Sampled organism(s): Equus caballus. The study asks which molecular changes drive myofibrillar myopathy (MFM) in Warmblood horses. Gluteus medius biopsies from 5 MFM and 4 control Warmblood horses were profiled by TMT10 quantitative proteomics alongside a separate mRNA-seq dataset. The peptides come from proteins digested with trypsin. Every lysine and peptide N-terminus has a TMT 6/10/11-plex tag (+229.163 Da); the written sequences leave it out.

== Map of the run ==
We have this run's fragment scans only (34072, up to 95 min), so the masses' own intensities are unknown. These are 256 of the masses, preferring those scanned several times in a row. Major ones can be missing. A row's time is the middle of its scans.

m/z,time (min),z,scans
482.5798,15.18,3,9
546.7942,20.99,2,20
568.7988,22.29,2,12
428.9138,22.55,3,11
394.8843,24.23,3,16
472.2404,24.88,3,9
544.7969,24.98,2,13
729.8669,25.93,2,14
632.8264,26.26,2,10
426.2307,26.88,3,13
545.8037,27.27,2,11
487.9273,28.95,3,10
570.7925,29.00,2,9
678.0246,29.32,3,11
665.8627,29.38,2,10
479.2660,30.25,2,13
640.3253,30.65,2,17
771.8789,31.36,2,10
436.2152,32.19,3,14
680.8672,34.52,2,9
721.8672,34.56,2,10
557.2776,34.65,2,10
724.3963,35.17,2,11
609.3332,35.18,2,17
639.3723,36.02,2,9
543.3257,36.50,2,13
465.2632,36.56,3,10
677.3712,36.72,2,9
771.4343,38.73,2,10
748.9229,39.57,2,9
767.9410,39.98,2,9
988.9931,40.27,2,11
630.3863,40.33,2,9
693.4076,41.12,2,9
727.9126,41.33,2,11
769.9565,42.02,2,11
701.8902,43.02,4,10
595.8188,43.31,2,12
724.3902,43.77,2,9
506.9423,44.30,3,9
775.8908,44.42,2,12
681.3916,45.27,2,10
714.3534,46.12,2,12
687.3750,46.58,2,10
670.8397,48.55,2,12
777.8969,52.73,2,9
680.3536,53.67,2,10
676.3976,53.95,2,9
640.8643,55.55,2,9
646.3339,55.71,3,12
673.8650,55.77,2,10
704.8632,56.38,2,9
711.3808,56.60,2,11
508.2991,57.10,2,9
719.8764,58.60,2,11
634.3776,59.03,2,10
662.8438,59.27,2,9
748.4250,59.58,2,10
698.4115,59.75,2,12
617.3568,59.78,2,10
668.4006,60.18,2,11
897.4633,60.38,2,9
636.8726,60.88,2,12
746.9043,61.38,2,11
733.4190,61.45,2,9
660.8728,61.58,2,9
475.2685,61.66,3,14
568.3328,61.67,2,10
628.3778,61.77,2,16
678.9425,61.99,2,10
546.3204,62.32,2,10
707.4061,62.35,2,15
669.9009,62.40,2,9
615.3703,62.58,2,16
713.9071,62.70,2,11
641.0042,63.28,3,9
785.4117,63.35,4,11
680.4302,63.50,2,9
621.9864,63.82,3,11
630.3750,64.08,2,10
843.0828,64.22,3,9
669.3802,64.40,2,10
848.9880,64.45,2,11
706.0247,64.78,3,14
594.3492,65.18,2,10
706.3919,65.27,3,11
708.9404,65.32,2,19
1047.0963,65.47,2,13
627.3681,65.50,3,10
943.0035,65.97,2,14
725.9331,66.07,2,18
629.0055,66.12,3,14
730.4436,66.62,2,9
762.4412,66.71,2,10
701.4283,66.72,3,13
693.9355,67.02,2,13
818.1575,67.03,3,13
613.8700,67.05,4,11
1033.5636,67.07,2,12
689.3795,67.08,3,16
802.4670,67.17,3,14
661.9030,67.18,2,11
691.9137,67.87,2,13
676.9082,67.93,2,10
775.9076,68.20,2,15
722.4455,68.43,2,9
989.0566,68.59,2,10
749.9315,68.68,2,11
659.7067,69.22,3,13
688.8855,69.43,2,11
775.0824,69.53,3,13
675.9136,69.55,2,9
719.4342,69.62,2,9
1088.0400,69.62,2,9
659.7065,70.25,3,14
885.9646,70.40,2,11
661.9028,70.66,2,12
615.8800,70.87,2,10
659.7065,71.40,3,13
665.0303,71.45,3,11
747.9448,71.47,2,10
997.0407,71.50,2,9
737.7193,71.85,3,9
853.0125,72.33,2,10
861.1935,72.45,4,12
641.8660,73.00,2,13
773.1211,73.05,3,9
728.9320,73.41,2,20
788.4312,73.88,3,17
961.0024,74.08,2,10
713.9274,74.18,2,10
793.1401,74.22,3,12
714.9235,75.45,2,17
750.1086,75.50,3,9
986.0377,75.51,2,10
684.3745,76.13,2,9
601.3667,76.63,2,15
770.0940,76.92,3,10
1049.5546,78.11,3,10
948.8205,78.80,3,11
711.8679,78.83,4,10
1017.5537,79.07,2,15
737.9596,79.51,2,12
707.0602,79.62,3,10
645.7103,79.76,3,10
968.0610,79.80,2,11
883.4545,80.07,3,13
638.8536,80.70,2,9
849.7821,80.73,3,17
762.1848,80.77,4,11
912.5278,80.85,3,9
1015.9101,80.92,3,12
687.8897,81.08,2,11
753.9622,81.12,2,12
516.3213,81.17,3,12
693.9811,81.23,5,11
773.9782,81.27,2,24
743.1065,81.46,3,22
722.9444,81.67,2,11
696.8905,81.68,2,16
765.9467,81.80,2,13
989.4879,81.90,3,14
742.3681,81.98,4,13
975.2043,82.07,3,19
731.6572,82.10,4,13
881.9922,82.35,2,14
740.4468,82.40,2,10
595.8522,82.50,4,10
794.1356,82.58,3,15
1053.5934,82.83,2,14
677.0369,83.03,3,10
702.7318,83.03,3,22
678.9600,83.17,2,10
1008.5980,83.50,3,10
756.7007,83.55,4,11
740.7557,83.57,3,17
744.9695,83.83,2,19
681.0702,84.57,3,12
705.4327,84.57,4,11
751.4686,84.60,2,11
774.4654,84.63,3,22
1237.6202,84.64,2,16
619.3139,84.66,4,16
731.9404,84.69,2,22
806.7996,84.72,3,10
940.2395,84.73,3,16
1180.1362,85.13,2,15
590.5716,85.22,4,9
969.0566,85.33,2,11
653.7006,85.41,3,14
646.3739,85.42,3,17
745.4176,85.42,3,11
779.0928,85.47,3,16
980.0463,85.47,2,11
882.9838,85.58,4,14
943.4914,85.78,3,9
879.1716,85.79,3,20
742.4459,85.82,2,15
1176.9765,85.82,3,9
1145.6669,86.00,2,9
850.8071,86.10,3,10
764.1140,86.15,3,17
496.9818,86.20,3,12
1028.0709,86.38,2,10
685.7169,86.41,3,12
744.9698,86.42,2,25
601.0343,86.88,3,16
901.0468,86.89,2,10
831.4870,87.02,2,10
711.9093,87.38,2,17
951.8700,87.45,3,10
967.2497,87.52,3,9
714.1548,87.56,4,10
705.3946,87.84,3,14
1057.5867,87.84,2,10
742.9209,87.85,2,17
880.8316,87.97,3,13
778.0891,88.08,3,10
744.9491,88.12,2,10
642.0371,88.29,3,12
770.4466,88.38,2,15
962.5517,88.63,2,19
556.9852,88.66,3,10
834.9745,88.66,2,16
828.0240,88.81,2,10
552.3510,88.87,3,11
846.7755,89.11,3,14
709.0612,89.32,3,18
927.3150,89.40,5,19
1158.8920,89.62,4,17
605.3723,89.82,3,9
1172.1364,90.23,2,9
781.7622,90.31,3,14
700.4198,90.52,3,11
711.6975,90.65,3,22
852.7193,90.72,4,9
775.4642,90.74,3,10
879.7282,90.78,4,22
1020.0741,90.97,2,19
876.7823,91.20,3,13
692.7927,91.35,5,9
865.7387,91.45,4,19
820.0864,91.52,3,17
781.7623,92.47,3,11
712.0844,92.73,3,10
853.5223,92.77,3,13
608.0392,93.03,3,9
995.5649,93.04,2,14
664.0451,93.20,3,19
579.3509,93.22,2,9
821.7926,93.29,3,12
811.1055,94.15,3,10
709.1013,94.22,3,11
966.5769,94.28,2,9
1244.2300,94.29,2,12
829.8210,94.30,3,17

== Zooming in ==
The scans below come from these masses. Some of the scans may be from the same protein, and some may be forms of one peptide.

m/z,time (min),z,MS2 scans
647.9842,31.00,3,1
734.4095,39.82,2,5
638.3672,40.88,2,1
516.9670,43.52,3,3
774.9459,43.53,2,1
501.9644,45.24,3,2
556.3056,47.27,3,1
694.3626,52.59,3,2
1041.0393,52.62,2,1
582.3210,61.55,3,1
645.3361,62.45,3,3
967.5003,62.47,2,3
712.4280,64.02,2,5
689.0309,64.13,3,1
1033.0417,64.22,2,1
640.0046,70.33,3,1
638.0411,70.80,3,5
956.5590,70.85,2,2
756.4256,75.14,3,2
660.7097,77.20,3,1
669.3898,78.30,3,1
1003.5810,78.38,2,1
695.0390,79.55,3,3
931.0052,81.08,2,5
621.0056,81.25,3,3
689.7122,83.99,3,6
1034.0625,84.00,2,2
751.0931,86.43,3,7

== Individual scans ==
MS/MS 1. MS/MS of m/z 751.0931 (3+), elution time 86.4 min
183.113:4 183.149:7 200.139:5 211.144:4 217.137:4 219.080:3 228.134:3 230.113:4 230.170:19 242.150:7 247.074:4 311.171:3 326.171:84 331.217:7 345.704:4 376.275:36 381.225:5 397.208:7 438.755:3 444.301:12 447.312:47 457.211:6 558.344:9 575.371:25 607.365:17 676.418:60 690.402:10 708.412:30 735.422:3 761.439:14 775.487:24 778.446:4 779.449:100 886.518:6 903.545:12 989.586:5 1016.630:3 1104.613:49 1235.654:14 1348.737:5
Hits: {"TIYTAPLDMLQVTQAK": 0.99}
Protein: Nebulin (NEB, F6U1P4)
Fragment matches: 779.449 [b5], 326.171 [internal PLD], 676.418 [y4], 1104.613 [b8], 447.312 [y2], 376.275 [y1], 708.412 [b4], 575.371 [y3], 775.487 [y5], 230.170 [tag ion], 607.365 [b3], 1235.654 [b9], 761.439 [b5-H2O], 903.545 [y6], 444.301 [b2], 690.402 [b4-H2O], 558.344 [y3-NH3], 183.149 [internal PL-CO], 242.150 [internal LQ], 331.217 [b1], 397.208 [internal APLD], 886.518 [y6-NH3], 457.211 [internal PLDM], 200.139 [internal QV-CO], 989.586 [b7], 1348.737 [b10], 211.144 [internal PL], 247.074 [internal DM], 230.113 [internal TQ], 1016.630 [y7], 219.080 [internal DM-CO], 228.134 [internal QV]

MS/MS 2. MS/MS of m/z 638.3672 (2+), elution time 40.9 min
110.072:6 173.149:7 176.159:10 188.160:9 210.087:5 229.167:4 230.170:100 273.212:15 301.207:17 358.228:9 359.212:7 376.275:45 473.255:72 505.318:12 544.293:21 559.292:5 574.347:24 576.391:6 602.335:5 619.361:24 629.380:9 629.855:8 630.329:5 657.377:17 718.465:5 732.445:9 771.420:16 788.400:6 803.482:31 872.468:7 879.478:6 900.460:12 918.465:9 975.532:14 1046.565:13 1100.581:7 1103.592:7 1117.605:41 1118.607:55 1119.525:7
Hits: {"AGDALNEK": 0.99}
Protein: Nebulin (NEB, F6U1P4)
Fragment matches: 230.170 [tag ion], 473.255 [b3], 376.275 [y1], 803.482 [y5], 619.361 [y3], 544.293 [b4], 657.377 [b5], 301.207 [b1], 771.420 [b6], 273.212 [a1], 975.532 [y7], 505.318 [y2], 900.460 [b7], 732.445 [y4], 629.380 [a5], 358.228 [b2], 629.855 [precursor-NH3(2+)], 872.468 [a7], 602.335 [y3-NH3]

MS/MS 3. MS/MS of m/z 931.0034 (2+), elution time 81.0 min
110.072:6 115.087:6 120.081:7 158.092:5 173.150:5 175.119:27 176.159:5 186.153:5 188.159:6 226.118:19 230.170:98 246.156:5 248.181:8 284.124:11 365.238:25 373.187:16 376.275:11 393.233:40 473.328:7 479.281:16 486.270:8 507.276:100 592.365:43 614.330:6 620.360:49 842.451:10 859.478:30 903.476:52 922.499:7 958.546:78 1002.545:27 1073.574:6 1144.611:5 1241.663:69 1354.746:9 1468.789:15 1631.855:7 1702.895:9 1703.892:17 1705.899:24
Hits: {"YNLPADVPQFLQAR": 0.99}
Protein: Nebulin (NEB, F6U1P4)
Fragment matches: 507.276 [b2], 230.170 [tag ion], 958.546 [y8], 1241.663 [y11], 903.476 [b6], 620.360 [b3], 592.365 [a3], 393.233 [b1], 859.478 [y7], 175.119 [y1], 1002.545 [b7], 365.238 [a1], 226.118 [internal PQ], 479.281 [a2], 373.187 [internal PQF], 1468.789 [y13], 284.124 [internal PAD], 842.451 [y7-NH3], 1354.746 [y12], 486.270 [internal PQFL], 120.081 [imm(F)], 922.499 [precursor-NH3(2+)], 1073.574 [y9], 614.330 [internal PQFLQ], 1144.611 [y10], 246.156 [y2], 158.092 [y1-NH3]

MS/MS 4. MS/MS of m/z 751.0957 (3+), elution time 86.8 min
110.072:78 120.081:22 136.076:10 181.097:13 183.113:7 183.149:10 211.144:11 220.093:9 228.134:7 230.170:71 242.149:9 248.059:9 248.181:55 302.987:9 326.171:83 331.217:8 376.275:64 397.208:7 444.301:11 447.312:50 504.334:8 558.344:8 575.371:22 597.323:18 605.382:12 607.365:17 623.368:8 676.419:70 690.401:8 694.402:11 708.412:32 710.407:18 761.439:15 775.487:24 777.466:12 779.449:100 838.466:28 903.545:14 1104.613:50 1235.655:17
The same precursor as scan 1 and at about the same time. Recurring here: that scan's b8, b9, y1, y2, y3, y4, y5 and y6.
Hits: {"TIYTAPLDMLQVTQAK": 0.99}
Protein: Nebulin (NEB, F6U1P4)
Fragment matches: 779.449 [b5], 326.171 [internal PLD], 230.170 [tag ion], 676.419 [y4], 376.275 [y1], 1104.613 [b8], 447.312 [y2], 708.412 [b4], 775.487 [y5], 575.371 [y3], 1235.655 [b9], 607.365 [b3], 761.439 [b5-H2O], 903.545 [y6], 211.144 [internal PL], 444.301 [b2], 136.076 [imm(Y)], 183.149 [internal PL-CO], 242.149 [internal LQ], 558.344 [y3-NH3], 331.217 [b1], 690.401 [b4-H2O], 397.208 [internal APLD], 228.134 [internal QV]

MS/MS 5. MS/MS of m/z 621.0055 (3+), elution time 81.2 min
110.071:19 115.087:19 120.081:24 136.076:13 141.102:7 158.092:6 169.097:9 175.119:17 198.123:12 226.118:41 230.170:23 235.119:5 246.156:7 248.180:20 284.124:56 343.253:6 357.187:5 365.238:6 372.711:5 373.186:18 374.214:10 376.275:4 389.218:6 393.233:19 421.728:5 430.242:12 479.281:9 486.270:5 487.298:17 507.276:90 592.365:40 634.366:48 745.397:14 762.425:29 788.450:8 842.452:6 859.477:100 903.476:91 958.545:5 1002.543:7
The same neutral mass as scan 3, at another charge and at about the same time. The peaks in common include scan 3's b1, b2, b6, b7, y1, y2, y7 and y8.
Hits: {"YNLPADVPQFLQAR": 0.99}
Protein: Nebulin (NEB, F6U1P4)
Fragment matches: 859.477 [y7], 903.476 [b6], 507.276 [b2], 284.124 [internal PAD], 634.366 [y5], 226.118 [internal PQ], 592.365 [a3], 762.425 [y6], 120.081 [imm(F)], 230.170 [tag ion], 393.233 [b1], 373.186 [internal PQF], 487.298 [y4], 175.119 [y1], 745.397 [y6-NH3], 136.076 [imm(Y)], 198.123 [internal PQ-CO], 430.242 [y7(2+)], 374.214 [y3], 169.097 [internal PA], 479.281 [a2], 788.450 [b5], 246.156 [y2], 1002.543 [b7], 141.102 [internal PA-CO], 842.452 [y7-NH3], 365.238 [a1], 158.092 [y1-NH3], 389.218 [internal QFL], 357.187 [y3-NH3], 421.728 [y7-NH3(2+)], 486.270 [internal PQFL], 958.545 [y8]

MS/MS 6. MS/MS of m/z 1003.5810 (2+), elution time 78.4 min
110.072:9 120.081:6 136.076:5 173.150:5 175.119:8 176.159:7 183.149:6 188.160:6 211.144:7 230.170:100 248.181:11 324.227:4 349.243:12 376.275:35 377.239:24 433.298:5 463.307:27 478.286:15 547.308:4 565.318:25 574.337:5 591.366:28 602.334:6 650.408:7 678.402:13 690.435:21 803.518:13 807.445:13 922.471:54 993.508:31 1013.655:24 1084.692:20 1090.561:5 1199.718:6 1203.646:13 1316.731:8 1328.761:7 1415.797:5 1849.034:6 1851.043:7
Hits: {"FTSIEDAPIIVQSK": 0.99}
Protein: Nebulin (NEB, F6U1P4)
Fragment matches: 230.170 [tag ion], 922.471 [b6], 376.275 [y1], 993.508 [b7], 591.366 [y3], 463.307 [y2], 565.318 [b3], 377.239 [b1], 1013.655 [y7], 690.435 [y4], 1084.692 [y8], 478.286 [b2], 803.518 [y5], 678.402 [b4], 1203.646 [b9], 807.445 [b5], 349.243 [a1], 1316.731 [b10], 650.408 [a4], 1328.761 [y10], 211.144 [internal PI], 1199.718 [y9], 120.081 [imm(F)], 183.149 [internal PI-CO], 1090.561 [b8], 1415.797 [b11], 574.337 [y3-NH3], 324.227 [internal PII], 547.308 [b3-H2O]

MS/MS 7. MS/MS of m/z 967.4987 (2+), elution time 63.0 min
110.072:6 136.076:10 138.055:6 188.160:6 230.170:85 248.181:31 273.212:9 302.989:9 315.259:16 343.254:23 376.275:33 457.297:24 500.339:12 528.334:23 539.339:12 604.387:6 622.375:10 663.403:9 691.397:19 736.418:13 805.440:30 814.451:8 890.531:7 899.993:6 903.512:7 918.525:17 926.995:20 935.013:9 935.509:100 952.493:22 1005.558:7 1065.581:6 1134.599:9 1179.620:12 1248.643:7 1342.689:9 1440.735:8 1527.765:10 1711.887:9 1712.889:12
Hits: {"LNAYNISENM(ox)YK": 0.99}
Protein: Nebulin (NEB, F6U1P4)
Fragment matches: 935.509 [precursor-CH4SO(2+)], 230.170 [tag ion], 376.275 [y1], 805.440 [b5], 457.297 [b2], 343.254 [b1], 528.334 [b3], 952.493 [y6-CH4SO], 691.397 [b4], 918.525 [b6], 315.259 [a1], 736.418 [y4-CH4SO], 539.339 [y2], 500.339 [a3], 1179.620 [y8-CH4SO], 1527.765 [y11-CH4SO], 136.076 [imm(Y)], 622.375 [y3-CH4SO], 1134.599 [b8], 1342.689 [y9-CH4SO], 663.403 [a4], 1248.643 [b9], 1005.558 [b7], 890.531 [a6], 1065.581 [y7-CH4SO]

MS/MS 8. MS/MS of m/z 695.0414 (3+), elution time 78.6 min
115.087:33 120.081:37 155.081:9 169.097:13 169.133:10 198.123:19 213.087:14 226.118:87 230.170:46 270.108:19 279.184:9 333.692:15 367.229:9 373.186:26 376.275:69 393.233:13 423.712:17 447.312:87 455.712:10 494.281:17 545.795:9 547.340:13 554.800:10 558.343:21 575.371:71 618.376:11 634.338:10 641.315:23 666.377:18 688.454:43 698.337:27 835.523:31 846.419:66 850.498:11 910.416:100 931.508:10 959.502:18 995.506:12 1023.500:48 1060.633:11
Hits: {"YTM(ox)GPDLPQFLQAK": 0.99}
Protein: Nebulin (NEB, F6U1P4)
Fragment matches: 910.416 [b6], 226.118 [internal PQ], 447.312 [y2], 575.371 [y3], 376.275 [y1], 846.419 [b6-CH4SO], 1023.500 [b7], 230.170 [tag ion], 688.454 [y4], 120.081 [imm(F)], 835.523 [y5], 698.337 [b4], 373.186 [internal PQF], 641.315 [b3], 558.343 [y3-NH3], 198.123 [internal PQ-CO], 270.108 [internal GPD], 959.502 [b7-CH4SO], 494.281 [b2], 213.087 [internal PD], 393.233 [b1], 995.506 [a7], 1060.633 [y7], 634.338 [b4-CH4SO], 155.081 [internal GP]

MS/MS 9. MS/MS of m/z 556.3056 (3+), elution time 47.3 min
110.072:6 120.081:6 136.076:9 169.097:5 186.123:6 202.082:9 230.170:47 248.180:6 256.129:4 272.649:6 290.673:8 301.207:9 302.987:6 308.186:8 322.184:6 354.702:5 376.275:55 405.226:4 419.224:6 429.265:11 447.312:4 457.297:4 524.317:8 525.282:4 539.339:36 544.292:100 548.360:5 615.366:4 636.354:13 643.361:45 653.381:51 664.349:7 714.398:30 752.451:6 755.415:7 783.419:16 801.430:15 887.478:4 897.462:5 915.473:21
Hits: {"AQDVASNVNYK": 0.99}
Protein: Nebulin (NEB, F6U1P4)
Fragment matches: 544.292 [b3], 376.275 [y1], 653.381 [y3], 230.170 [tag ion], 643.361 [b4], 539.339 [y2], 714.398 [b5], 915.473 [b7], 783.419 [b6-H2O], 801.430 [b6], 636.354 [y3-NH3], 429.265 [b2], 202.082 [internal SN], 136.076 [imm(Y)], 301.207 [b1], 752.451 [y4], 897.462 [b7-H2O], 615.366 [a4], 887.478 [a7]

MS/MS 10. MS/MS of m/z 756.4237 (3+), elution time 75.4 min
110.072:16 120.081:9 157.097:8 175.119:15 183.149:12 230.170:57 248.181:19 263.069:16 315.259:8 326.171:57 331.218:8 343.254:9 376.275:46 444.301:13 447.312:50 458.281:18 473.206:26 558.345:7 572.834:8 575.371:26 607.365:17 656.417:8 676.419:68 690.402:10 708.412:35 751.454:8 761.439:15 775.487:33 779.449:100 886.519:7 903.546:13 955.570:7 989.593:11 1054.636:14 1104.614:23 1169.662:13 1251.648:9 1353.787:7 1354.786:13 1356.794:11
Compared with scan 4, this peptide measures about 15.98 Da heavier. Recurring here: that scan's b5, b8, y1, y2, y3, y4, y5 and y6. Shifted by that mass: that scan's b9 to 1251.648.
Hits: {"TIYTAPLDM(ox)LQVTQAK": 0.99}
Protein: Nebulin (NEB, F6U1P4)
Fragment matches: 779.449 [b5], 676.419 [y4], 230.170 [tag ion], 326.171 [internal PLD], 447.312 [y2], 376.275 [y1], 708.412 [b4], 775.487 [y5], 575.371 [y3], 473.206 [internal PLDM(ox)], 1104.614 [b8], 607.365 [b3], 263.069 [internal DM(ox)], 761.439 [b5-H2O], 903.546 [y6], 444.301 [b2], 989.593 [b7], 690.402 [b4-H2O], 1251.648 [b9], 751.454 [a5], 331.218 [b1], 886.519 [y6-NH3], 558.345 [y3-NH3]
Probable second peptide in the scan: IDVVVNNAGILR (2+, m/z 756.45): 175.119 [y1], 458.281 [b2], 656.417 [b4], 955.570 [y9], 1054.636 [y10], 1169.662 [y11]

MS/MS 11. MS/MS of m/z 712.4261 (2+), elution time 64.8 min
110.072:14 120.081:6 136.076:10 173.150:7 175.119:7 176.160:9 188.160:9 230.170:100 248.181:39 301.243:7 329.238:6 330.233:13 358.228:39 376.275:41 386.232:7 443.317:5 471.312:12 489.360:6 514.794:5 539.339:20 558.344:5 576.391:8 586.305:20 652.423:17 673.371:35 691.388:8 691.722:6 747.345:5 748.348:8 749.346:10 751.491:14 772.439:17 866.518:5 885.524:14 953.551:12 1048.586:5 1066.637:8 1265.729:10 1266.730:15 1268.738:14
Hits: {"QISDVLYK": 0.99}
Protein: Nebulin (NEB, F6U1P4)
Fragment matches: 230.170 [tag ion], 376.275 [y1], 358.228 [b1], 673.371 [b4], 539.339 [y2], 772.439 [b5], 652.423 [y3], 751.491 [y4], 885.524 [b6], 330.233 [a1], 953.551 [y6], 471.312 [b2], 136.076 [imm(Y)], 1066.637 [y7], 1048.586 [b7], 558.344 [b3], 443.317 [a2], 866.518 [y5]

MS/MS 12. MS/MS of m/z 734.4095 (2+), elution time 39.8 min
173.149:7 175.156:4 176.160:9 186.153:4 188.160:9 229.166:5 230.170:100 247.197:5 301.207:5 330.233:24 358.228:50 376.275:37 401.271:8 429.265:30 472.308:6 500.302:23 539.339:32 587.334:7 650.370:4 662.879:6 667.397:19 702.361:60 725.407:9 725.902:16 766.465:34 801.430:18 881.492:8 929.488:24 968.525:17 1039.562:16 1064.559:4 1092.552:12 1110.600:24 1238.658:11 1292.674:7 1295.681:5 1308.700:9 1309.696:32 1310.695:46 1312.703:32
Hits: {"QAASDVQYK": 0.99}
Protein: Nebulin (NEB, F6U1P4)
Fragment matches: 230.170 [tag ion], 702.361 [b5], 358.228 [b1], 376.275 [y1], 766.465 [y4], 539.339 [y2], 429.265 [b2], 1110.600 [y8], 929.488 [b7], 330.233 [a1], 500.302 [b3], 667.397 [y3], 801.430 [b6], 968.525 [y6], 725.902 [precursor-NH3(2+)], 1039.562 [y7], 1092.552 [b8], 725.407 [precursor-H2O(2+)], 401.271 [a2], 881.492 [y5], 587.334 [b4], 472.308 [a3], 650.370 [y3-NH3], 1064.559 [a8]

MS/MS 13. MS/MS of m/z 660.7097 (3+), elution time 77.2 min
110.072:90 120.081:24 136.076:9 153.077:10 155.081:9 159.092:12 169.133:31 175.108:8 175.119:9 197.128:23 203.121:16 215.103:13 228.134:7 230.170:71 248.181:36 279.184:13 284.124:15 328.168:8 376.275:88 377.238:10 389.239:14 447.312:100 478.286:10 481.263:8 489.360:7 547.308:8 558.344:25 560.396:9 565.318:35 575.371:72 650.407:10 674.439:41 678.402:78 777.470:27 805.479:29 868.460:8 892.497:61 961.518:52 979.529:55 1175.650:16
Hits: {"FTSIVDSPVMVQAK": 0.99}
Protein: Nebulin (NEB, F6U1P4)
Fragment matches: 447.312 [y2], 376.275 [y1], 678.402 [b4], 575.371 [y3], 230.170 [tag ion], 892.497 [b6], 979.529 [b7], 961.518 [b7-H2O], 674.439 [y4], 565.318 [b3], 169.133 [internal PV-CO], 805.479 [y5], 777.470 [b5], 558.344 [y3-NH3], 120.081 [imm(F)], 197.128 [internal PV], 1175.650 [b9], 215.103 [internal VD], 650.407 [a4], 478.286 [b2], 377.238 [b1], 547.308 [b3-H2O], 328.168 [internal PVM], 228.134 [internal VQ]

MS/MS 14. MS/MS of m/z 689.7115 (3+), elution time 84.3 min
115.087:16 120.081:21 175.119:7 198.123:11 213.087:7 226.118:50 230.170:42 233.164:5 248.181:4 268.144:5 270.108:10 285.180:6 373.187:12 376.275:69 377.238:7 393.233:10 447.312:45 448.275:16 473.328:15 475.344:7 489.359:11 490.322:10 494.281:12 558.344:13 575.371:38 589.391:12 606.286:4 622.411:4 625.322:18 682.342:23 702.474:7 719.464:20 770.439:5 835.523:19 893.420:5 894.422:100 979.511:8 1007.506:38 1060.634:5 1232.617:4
Against scan 8, this peptide measures about 15.99 Da lighter. The peaks in common include that scan's b1, b2, y1, y2, y3, y5 and y7. Moved by the same mass: that scan's b3 to 625.322, b4 to 682.342, b6 to 894.422, b7 to 1007.506.
Hits: {"YTMGPDLPQFLQAK": 0.99}
Protein: Nebulin (NEB, F6U1P4)
Fragment matches: 894.422 [b6], 376.275 [y1], 226.118 [internal PQ], 447.312 [y2], 230.170 [tag ion], 575.371 [y3], 1007.506 [b7], 682.342 [b4], 120.081 [imm(F)], 835.523 [y5], 625.322 [b3], 558.344 [y3-NH3], 373.187 [internal PQF], 494.281 [b2], 198.123 [internal PQ-CO], 270.108 [internal GPD], 393.233 [b1], 979.511 [a7], 213.087 [internal PD], 1060.634 [y7], 1232.617 [b9]

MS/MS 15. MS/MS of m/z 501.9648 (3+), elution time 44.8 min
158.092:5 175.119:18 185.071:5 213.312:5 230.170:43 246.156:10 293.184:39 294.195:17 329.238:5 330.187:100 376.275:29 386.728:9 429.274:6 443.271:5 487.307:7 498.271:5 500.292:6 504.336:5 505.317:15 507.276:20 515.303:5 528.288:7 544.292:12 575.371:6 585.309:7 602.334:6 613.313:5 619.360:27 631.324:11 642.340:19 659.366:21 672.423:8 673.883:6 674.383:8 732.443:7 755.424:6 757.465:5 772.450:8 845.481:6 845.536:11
Hits: {"RASDILNEK": 0.99}
Protein: Nebulin (NEB, F6U1P4)
Fragment matches: 330.187 [b4(2+)], 230.170 [tag ion], 376.275 [y1], 619.360 [y3], 659.366 [b4], 642.340 [b4-NH3], 505.317 [y2], 845.536 [y5], 386.728 [b5(2+)], 772.450 [b5], 487.307 [y2-H2O], 732.443 [y4], 755.424 [b5-NH3], 500.292 [b7(2+)], 602.334 [y3-NH3], 443.271 [b6(2+)]

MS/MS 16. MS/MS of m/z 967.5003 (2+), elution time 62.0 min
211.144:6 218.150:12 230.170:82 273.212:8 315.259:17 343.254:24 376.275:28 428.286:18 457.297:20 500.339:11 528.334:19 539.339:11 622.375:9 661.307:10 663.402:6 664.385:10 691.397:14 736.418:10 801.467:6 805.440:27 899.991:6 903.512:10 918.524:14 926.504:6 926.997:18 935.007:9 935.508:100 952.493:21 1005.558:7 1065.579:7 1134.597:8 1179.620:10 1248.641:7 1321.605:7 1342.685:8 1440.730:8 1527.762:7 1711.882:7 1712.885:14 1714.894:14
The same precursor as scan 7. The peaks in common include that scan's b4, b5, b6, b7, b8, b9, y1 and y2.
Hits: {"LNAYNISENM(ox)YK": 0.99}
Protein: Nebulin (NEB, F6U1P4)
Fragment matches: 935.508 [precursor-CH4SO(2+)], 230.170 [tag ion], 376.275 [y1], 805.440 [b5], 343.254 [b1], 952.493 [y6-CH4SO], 457.297 [b2], 528.334 [b3], 315.259 [a1], 918.524 [b6], 691.397 [b4], 539.339 [y2], 500.339 [a3], 1179.620 [y8-CH4SO], 736.418 [y4-CH4SO], 622.375 [y3-CH4SO], 1134.597 [b8], 1342.685 [y9-CH4SO], 1527.762 [y11-CH4SO], 1248.641 [b9], 1065.579 [y7-CH4SO], 1005.558 [b7], 663.402 [a4]

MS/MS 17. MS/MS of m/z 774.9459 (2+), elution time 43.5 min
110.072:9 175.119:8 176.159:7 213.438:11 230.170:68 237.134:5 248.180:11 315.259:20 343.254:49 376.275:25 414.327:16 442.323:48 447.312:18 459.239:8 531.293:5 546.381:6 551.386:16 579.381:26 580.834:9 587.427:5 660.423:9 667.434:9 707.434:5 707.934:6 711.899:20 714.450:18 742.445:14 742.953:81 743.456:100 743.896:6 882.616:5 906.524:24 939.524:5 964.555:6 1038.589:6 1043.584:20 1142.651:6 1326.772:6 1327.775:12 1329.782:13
Hits: {"LVHYM(ox)NVAK": 0.99}
Protein: Nebulin (NEB, F6U1P4)
Fragment matches: 743.456 [y5-CH4SO], 742.953 [precursor-CH4SO(2+)], 230.170 [tag ion], 343.254 [b1], 442.323 [b2], 579.381 [b3], 376.275 [y1], 906.524 [y6-CH4SO], 315.259 [a1], 1043.584 [y7-CH4SO], 447.312 [y2], 714.450 [a4], 551.386 [a3], 414.327 [a2], 742.445 [b4], 110.072 [imm(H)], 660.423 [y4], 546.381 [y3], 1142.651 [y8-CH4SO], 1038.589 [b7-CH4SO], 939.524 [b6-CH4SO]

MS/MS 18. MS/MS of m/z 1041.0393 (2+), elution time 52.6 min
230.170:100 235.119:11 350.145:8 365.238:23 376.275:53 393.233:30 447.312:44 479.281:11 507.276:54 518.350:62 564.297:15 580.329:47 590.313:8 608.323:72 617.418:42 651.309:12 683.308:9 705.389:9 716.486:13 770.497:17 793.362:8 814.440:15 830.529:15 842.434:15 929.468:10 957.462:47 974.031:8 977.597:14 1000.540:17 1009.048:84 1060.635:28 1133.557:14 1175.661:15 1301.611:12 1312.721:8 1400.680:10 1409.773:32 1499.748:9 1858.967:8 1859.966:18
Hits: {"YNTPHDM(ox)FNVVAAK": 0.99}
Protein: Nebulin (NEB, F6U1P4)
Fragment matches: 230.170 [tag ion], 1009.048 [precursor-CH4SO(2+)], 608.323 [b3], 518.350 [y3], 507.276 [b2], 376.275 [y1], 580.329 [a3], 957.462 [b6], 447.312 [y2], 617.418 [y4], 1409.773 [y11-CH4SO], 393.233 [b1], 1060.635 [y8-CH4SO], 365.238 [a1], 830.529 [y6], 842.434 [b5], 1175.661 [y9-CH4SO], 814.440 [a5], 977.597 [y7], 716.486 [y5], 1301.611 [b9-CH4SO], 479.281 [a2], 235.119 [internal PH], 929.468 [a6], 1400.680 [b10-CH4SO], 1499.748 [b11-CH4SO], 683.308 [b9(2+)], 350.145 [internal PHD], 590.313 [b3-H2O], 1312.721 [y10-CH4SO]

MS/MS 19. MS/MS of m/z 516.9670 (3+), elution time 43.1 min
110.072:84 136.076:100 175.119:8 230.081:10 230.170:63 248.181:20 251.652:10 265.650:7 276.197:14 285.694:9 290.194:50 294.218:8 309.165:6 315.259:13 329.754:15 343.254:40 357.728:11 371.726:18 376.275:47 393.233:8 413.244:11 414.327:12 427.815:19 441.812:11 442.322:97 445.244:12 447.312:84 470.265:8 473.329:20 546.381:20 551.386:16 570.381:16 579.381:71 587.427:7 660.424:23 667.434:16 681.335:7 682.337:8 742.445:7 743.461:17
Same neutral mass as scan 17, in a different charge state and at about the same time. Shared peaks include that scan's b1, b2, b3, b4, y1, y2, y3 and y4.
Hits: {"LVHYM(ox)NVAK": 0.99}
Protein: Nebulin (NEB, F6U1P4)
Fragment matches: 136.076 [imm(Y)], 442.322 [b2], 447.312 [y2], 110.072 [imm(H)], 579.381 [b3], 230.170 [tag ion], 290.194 [b3(2+)], 376.275 [y1], 343.254 [b1], 660.424 [y4], 546.381 [y3], 371.726 [b4(2+)], 743.461 [y5-CH4SO], 551.386 [a3], 315.259 [a1], 445.244 [b5(2+)], 414.327 [a2], 742.445 [b4]

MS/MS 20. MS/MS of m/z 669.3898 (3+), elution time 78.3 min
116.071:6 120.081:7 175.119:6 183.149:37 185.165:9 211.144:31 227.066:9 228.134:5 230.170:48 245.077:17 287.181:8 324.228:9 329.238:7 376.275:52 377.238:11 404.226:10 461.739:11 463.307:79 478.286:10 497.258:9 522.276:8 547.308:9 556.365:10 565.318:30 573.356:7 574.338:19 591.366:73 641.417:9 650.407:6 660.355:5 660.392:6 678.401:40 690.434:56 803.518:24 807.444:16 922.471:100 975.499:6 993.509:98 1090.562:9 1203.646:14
Same neutral mass as scan 6, at another charge and at about the same time. The peaks in common include that scan's b7, b8, b9, y1, y2, y3, y4 and y5.
Hits: {"FTSIEDAPIIVQSK": 0.99}
Protein: Nebulin (NEB, F6U1P4)
Fragment matches: 922.471 [b6], 993.509 [b7], 463.307 [y2], 591.366 [y3], 690.434 [y4], 376.275 [y1], 230.170 [tag ion], 678.401 [b4], 183.149 [internal PI-CO], 211.144 [internal PI], 565.318 [b3], 803.518 [y5], 574.338 [y3-NH3], 245.077 [internal ED], 807.444 [b5], 1203.646 [b9], 377.238 [b1], 478.286 [b2], 1090.562 [b8], 324.228 [internal PII], 547.308 [b3-H2O], 227.066 [internal ED-H2O], 287.181 [y3-H2O(2+)], 573.356 [y3-H2O], 120.081 [imm(F)], 650.407 [a4], 975.499 [b7-H2O], 660.392 [b4-H2O], 228.134 [internal VQ]

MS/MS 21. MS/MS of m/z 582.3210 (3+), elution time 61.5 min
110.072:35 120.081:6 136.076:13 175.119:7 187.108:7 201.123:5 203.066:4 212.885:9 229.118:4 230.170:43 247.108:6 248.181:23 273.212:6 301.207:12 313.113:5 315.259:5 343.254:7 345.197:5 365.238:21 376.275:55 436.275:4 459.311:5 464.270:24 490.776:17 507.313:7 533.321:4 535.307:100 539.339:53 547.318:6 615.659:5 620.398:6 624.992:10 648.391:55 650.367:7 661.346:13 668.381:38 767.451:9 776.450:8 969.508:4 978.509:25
Hits: {"AYALQSDVEYK": 0.99}
Protein: Nebulin (NEB, F6U1P4)
Fragment matches: 535.307 [b3], 648.391 [b4], 376.275 [y1], 539.339 [y2], 230.170 [tag ion], 668.381 [y3], 978.509 [b7], 464.270 [b2], 136.076 [imm(Y)], 301.207 [b1], 767.451 [y4], 776.450 [b5], 650.367 [y3-H2O], 507.313 [a3], 273.212 [a1], 620.398 [a4], 201.123 [internal VE-CO], 969.508 [y6], 229.118 [internal VE], 203.066 [internal SD], 436.275 [a2]

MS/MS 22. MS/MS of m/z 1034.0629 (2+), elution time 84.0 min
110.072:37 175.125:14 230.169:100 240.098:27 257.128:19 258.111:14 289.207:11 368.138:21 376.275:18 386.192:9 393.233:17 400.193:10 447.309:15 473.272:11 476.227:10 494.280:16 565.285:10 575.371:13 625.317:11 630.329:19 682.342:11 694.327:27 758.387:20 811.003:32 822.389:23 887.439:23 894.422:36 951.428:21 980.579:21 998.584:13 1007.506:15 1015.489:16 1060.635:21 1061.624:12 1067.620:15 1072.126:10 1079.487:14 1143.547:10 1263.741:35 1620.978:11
The same neutral mass as scan 14, at another charge and at about the same time. Shared peaks include that scan's b3, b4, b6, b7, y1, y2, y3 and y7.
Hits: {"YTMGPDLPQFLQAK": 0.99}
Protein: Nebulin (NEB, F6U1P4)
Fragment matches: 230.169 [tag ion], 894.422 [b6], 1060.635 [y7], 376.275 [y1], 393.233 [b1], 494.280 [b2], 447.309 [y2], 1007.506 [b7], 575.371 [y3], 625.317 [b3], 682.342 [b4]

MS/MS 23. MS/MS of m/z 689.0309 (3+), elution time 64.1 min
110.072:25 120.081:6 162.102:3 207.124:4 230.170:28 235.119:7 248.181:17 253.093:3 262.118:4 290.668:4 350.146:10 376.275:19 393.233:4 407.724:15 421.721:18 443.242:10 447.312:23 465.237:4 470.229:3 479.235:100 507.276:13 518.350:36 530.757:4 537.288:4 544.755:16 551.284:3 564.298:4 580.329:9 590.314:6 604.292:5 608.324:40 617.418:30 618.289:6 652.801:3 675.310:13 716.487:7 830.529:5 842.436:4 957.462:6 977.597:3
Against scan 18, the neutral mass is about 15.99 Da lighter. Recurring here: scan 18's b6, y1, y2, y3, y4, y5, y6 and y7. Shifted by that mass, divided by the ion's charge: that scan's b9(2+) to 675.310.
Hits: {"YNTPHDMFNVVAAK": 0.99}
Protein: Nebulin (NEB, F6U1P4)
Fragment matches: 479.235 [b6(2+)], 608.324 [b3], 518.350 [y3], 617.418 [y4], 230.170 [tag ion], 110.072 [imm(H)], 447.312 [y2], 376.275 [y1], 421.721 [b5(2+)], 544.755 [b7(2+)], 507.276 [b2], 675.310 [b9(2+)], 350.146 [internal PHD], 580.329 [a3], 235.119 [internal PH], 716.487 [y5], 590.314 [b3-H2O], 618.289 [b8(2+)], 957.462 [b6], 120.081 [imm(F)], 830.529 [y6], 207.124 [internal PH-CO], 262.118 [internal FN], 842.436 [b5], 393.233 [b1], 470.229 [b6-H2O(2+)], 253.093 [internal HD], 977.597 [y7]

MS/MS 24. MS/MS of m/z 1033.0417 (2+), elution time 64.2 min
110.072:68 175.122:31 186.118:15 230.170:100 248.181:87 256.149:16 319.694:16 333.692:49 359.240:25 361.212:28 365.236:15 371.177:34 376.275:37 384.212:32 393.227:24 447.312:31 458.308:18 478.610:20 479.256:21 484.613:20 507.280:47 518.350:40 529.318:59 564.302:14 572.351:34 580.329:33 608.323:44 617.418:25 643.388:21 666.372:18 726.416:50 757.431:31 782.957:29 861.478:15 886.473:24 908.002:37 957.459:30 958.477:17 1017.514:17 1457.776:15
The same neutral mass as scan 23, at another charge and at about the same time. Shared peaks include that scan's b2, b3, b6, y1, y2, y3 and y4.
Hits: {"YNTPHDMFNVVAAK": 0.99}
Protein: Nebulin (NEB, F6U1P4)
Fragment matches: 230.170 [tag ion], 110.072 [imm(H)], 507.280 [b2], 608.323 [b3], 518.350 [y3], 376.275 [y1], 580.329 [a3], 447.312 [y2], 957.459 [b6], 617.418 [y4], 1457.776 [y11], 365.236 [a1]

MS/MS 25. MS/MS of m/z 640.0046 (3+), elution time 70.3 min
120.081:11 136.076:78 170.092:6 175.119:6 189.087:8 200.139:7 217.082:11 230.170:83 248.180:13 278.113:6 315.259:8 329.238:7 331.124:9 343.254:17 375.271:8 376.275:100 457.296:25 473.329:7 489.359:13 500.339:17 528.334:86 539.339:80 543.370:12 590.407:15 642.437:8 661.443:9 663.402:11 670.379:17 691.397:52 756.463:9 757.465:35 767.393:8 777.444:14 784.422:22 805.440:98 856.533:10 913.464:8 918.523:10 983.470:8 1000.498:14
Relative to scan 7, the neutral mass is about 15.99 Da lighter. The peaks in common include scan 7's b1, b2, b3, b4, b5, b6, y1 and y2.
Hits: {"LNAYNISENMYK": 0.99}
Protein: Nebulin (NEB, F6U1P4)
Fragment matches: 376.275 [y1], 805.440 [b5], 528.334 [b3], 230.170 [tag ion], 539.339 [y2], 136.076 [imm(Y)], 691.397 [b4], 457.296 [b2], 784.422 [y4], 670.379 [y3], 343.254 [b1], 500.339 [a3], 777.444 [a5], 1000.498 [y6], 217.082 [internal SE], 663.402 [a4], 918.523 [b6], 331.124 [internal SEN], 913.464 [y5], 983.470 [y6-NH3], 767.393 [y4-NH3], 189.087 [internal SE-CO], 315.259 [a1], 278.113 [internal YN]
Probable second peptide in the scan: VTLVDVTSNTATIK (3+, m/z 640.71): 489.359 [y2], 543.370 [b3], 590.407 [y3], 642.437 [b4], 661.443 [y4], 757.465 [b5], 856.533 [b6]

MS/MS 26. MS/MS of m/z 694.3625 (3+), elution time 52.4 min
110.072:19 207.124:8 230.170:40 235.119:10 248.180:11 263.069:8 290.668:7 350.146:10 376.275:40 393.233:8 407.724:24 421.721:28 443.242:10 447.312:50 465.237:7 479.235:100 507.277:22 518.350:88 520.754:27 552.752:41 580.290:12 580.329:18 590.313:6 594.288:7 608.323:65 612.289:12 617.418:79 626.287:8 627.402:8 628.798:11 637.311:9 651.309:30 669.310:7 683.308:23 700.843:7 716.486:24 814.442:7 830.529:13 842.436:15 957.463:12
The same neutral mass as scan 18, at another charge and at about the same time. The peaks in common include scan 18's b6, b9(2+), y1, y2, y3, y4, y5 and y6.
Hits: {"YNTPHDM(ox)FNVVAAK": 0.99}
Protein: Nebulin (NEB, F6U1P4)
Fragment matches: 479.235 [b6(2+)], 518.350 [y3], 617.418 [y4], 608.323 [b3], 447.312 [y2], 552.752 [b7(2+)], 376.275 [y1], 230.170 [tag ion], 421.721 [b5(2+)], 716.486 [y5], 683.308 [b9(2+)], 507.277 [b2], 110.072 [imm(H)], 580.329 [a3], 842.436 [b5], 830.529 [y6], 957.463 [b6], 235.119 [internal PH], 350.146 [internal PHD], 263.069 [internal DM(ox)], 626.287 [b8(2+)], 393.233 [b1], 207.124 [internal PH-CO], 814.442 [a5], 590.313 [b3-H2O]

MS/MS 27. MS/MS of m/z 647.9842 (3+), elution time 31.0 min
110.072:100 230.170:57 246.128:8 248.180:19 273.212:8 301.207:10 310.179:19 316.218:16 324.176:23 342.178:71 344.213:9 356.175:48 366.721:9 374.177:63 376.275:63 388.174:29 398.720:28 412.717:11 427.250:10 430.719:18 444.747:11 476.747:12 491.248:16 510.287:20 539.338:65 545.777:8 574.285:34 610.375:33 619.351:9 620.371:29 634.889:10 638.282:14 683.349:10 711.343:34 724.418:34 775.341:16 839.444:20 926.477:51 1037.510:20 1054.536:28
Hits: {"NM(ox)M(ox)HIQSDNAYK": 0.99}
Protein: Nebulin (NEB, F6U1P4)
Fragment matches: 110.072 [imm(H)], 539.338 [y2], 376.275 [y1], 230.170 [tag ion], 926.477 [y6], 724.418 [y4], 711.343 [b4-CH4SO], 574.285 [b3-CH4SO], 610.375 [y3], 388.174 [b4(2+)], 1054.536 [y7], 839.444 [y5], 1037.510 [y7-NH3], 316.218 [a1], 491.248 [b2], 775.341 [b4], 638.282 [b3], 427.250 [b2-CH4SO], 344.213 [b1]

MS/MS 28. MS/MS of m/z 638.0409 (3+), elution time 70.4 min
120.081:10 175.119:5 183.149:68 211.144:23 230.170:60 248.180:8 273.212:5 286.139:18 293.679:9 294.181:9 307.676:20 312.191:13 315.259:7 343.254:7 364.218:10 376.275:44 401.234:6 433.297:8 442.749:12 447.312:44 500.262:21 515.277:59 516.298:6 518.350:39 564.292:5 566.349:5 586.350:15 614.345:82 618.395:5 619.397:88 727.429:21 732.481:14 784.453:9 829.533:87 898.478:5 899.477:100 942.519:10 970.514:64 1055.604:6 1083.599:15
Hits: {"GNNVLGDAIPITAAK": 0.99}
Protein: Nebulin (NEB, F6U1P4)
Fragment matches: 899.477 [b7], 619.397 [y4], 829.533 [y6], 614.345 [b4], 183.149 [internal IP-CO], 970.514 [b8], 230.170 [tag ion], 515.277 [b3], 376.275 [y1], 447.312 [y2], 518.350 [y3], 211.144 [internal IP], 727.429 [b5], 286.139 [internal LGD], 1083.599 [b9], 586.350 [a4], 732.481 [y5], 312.191 [internal PIT], 942.519 [a8], 784.453 [b6], 294.181 [internal PIT-H2O], 401.234 [b2], 1055.604 [a9]

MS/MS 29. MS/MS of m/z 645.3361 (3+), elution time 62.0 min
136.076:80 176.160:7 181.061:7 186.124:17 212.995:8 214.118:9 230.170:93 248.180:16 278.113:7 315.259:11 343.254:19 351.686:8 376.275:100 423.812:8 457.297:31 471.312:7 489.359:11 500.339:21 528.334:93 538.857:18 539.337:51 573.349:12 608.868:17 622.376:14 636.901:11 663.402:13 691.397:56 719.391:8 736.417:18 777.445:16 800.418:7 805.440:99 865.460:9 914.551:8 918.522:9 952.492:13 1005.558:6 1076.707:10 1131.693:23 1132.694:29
The same neutral mass as scan 16, in a different charge state and at about the same time. Shared peaks include that scan's b2, b3, b4, b5, b6, b7, y1 and y2.
Hits: {"LNAYNISENM(ox)YK": 0.99}
Protein: Nebulin (NEB, F6U1P4)
Fragment matches: 376.275 [y1], 805.440 [b5], 230.170 [tag ion], 528.334 [b3], 136.076 [imm(Y)], 691.397 [b4], 539.337 [y2], 457.297 [b2], 500.339 [a3], 343.254 [b1], 736.417 [y4-CH4SO], 777.445 [a5], 622.376 [y3-CH4SO], 663.402 [a4], 952.492 [y6-CH4SO], 315.259 [a1], 865.460 [y5-CH4SO], 918.522 [b6], 278.113 [internal YN], 800.418 [y4], 1005.558 [b7]

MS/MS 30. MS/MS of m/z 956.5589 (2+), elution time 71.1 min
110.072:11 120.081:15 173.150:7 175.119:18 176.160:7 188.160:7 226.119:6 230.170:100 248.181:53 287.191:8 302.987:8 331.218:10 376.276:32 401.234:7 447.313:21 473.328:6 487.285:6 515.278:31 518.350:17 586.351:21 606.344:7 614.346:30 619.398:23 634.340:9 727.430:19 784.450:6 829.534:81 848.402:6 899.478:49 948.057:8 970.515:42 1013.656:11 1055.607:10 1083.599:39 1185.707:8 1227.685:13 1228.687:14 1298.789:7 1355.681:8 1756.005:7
Same neutral mass as scan 28, at another charge. Shared peaks include scan 28's b7, b8, b9, y1, y2, y3, y4 and y6.
Hits: {"GNNVLGDAIPITAAK": 0.99}
Protein: Nebulin (NEB, F6U1P4)
Fragment matches: 230.170 [tag ion], 829.534 [y6], 899.478 [b7], 970.515 [b8], 1083.599 [b9], 376.276 [y1], 515.278 [b3], 614.346 [b4], 619.398 [y4], 586.351 [a4], 447.313 [y2], 727.430 [b5], 518.350 [y3], 1013.656 [y8], 1055.607 [a9], 287.191 [b1], 1185.707 [y10], 948.057 [precursor-NH3(2+)], 401.234 [b2], 1298.789 [y11], 487.285 [a3], 784.450 [b6]

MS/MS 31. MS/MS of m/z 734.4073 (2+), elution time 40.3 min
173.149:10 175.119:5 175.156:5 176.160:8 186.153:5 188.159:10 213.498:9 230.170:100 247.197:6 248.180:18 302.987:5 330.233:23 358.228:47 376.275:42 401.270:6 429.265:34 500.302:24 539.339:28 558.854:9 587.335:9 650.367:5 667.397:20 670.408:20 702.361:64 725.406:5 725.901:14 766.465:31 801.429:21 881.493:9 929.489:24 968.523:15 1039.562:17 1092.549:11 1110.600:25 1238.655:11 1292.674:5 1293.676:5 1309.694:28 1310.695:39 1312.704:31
Same precursor as scan 12 and at about the same time. Shared peaks include that scan's y1, y2, y3, y4, y5, y6, y7 and y8.
Hits: {"QAASDVQYK": 0.99}
Protein: Nebulin (NEB, F6U1P4)
Fragment matches: 230.170 [tag ion], 702.361 [b5], 358.228 [b1], 376.275 [y1], 429.265 [b2], 766.465 [y4], 539.339 [y2], 1110.600 [y8], 500.302 [b3], 929.489 [b7], 330.233 [a1], 801.429 [b6], 667.397 [y3], 1039.562 [y7], 968.523 [y6], 725.901 [precursor-NH3(2+)], 1092.549 [b8], 587.335 [b4], 881.493 [y5], 401.270 [a2], 650.367 [y3-NH3], 725.406 [precursor-H2O(2+)]

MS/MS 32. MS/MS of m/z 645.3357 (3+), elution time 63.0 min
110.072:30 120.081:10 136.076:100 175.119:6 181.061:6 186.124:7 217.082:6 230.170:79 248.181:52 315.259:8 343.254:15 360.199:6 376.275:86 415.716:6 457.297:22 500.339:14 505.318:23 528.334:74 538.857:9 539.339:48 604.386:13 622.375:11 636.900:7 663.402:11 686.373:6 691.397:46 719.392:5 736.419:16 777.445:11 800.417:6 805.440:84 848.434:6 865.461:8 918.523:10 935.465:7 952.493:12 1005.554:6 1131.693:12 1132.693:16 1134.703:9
Same neutral mass as scan 16, in a different charge state. Recurring here: that scan's b2, b3, b4, b5, b6, b7, y1 and y2.
Hits: {"LNAYNISENM(ox)YK": 0.99}
Protein: Nebulin (NEB, F6U1P4)
Fragment matches: 136.076 [imm(Y)], 376.275 [y1], 805.440 [b5], 230.170 [tag ion], 528.334 [b3], 539.339 [y2], 691.397 [b4], 457.297 [b2], 736.419 [y4-CH4SO], 343.254 [b1], 500.339 [a3], 952.493 [y6-CH4SO], 777.445 [a5], 622.375 [y3-CH4SO], 663.402 [a4], 918.523 [b6], 315.259 [a1], 865.461 [y5-CH4SO], 1005.554 [b7], 217.082 [internal SE], 686.373 [y3], 800.417 [y4]

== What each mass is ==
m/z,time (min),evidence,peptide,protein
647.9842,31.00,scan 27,NM(ox)M(ox)HIQSDNAYK,NEB
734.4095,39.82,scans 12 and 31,QAASDVQYK,NEB
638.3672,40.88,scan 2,AGDALNEK,NEB
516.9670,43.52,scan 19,LVHYM(ox)NVAK,NEB
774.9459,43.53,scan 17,LVHYM(ox)NVAK,NEB
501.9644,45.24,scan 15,RASDILNEK,NEB
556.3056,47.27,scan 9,AQDVASNVNYK,NEB
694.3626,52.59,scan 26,YNTPHDM(ox)FNVVAAK,NEB
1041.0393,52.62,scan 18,YNTPHDM(ox)FNVVAAK,NEB
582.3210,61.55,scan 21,AYALQSDVEYK,NEB
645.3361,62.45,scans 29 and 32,LNAYNISENM(ox)YK,NEB
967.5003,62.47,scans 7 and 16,LNAYNISENM(ox)YK,NEB
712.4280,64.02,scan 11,QISDVLYK,NEB
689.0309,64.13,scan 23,YNTPHDMFNVVAAK,NEB
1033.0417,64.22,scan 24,YNTPHDMFNVVAAK,NEB
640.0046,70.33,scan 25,LNAYNISENMYK,NEB
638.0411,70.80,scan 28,GNNVLGDAIPITAAK,NEB
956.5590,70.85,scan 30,GNNVLGDAIPITAAK,NEB
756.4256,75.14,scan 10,TIYTAPLDM(ox)LQVTQAK,NEB
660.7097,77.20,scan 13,FTSIVDSPVMVQAK,NEB
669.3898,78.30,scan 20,FTSIEDAPIIVQSK,NEB
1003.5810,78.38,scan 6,FTSIEDAPIIVQSK,NEB
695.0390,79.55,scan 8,YTM(ox)GPDLPQFLQAK,NEB
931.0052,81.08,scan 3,YNLPADVPQFLQAR,NEB
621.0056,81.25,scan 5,YNLPADVPQFLQAR,NEB
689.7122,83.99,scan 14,YTMGPDLPQFLQAK,NEB
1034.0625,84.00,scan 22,YTMGPDLPQFLQAK,NEB
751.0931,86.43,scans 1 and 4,TIYTAPLDMLQVTQAK,NEB

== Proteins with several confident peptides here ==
- Scans 1, 2, 3, 4, 5, 6, 7, 8, 9, 10, 11, 12, 13, 14, 15, 16, 17, 18, 19, 20, 21, 22, 23, 24, 25, 26, 27, 28, 29, 30, 31 and 32: 16 peptides of Nebulin (NEB, F6U1P4). These scans cover residues 887-902, 935-945, 970-978, 989-1002, 1024-1049, 1077-1085, 1107-1115, 1133-1146, 1148-1158, 1178-1189, 1215-1222, 1233-1246, 1251-1258, 1268-1281 and 1303-1317 of its 8067 residues.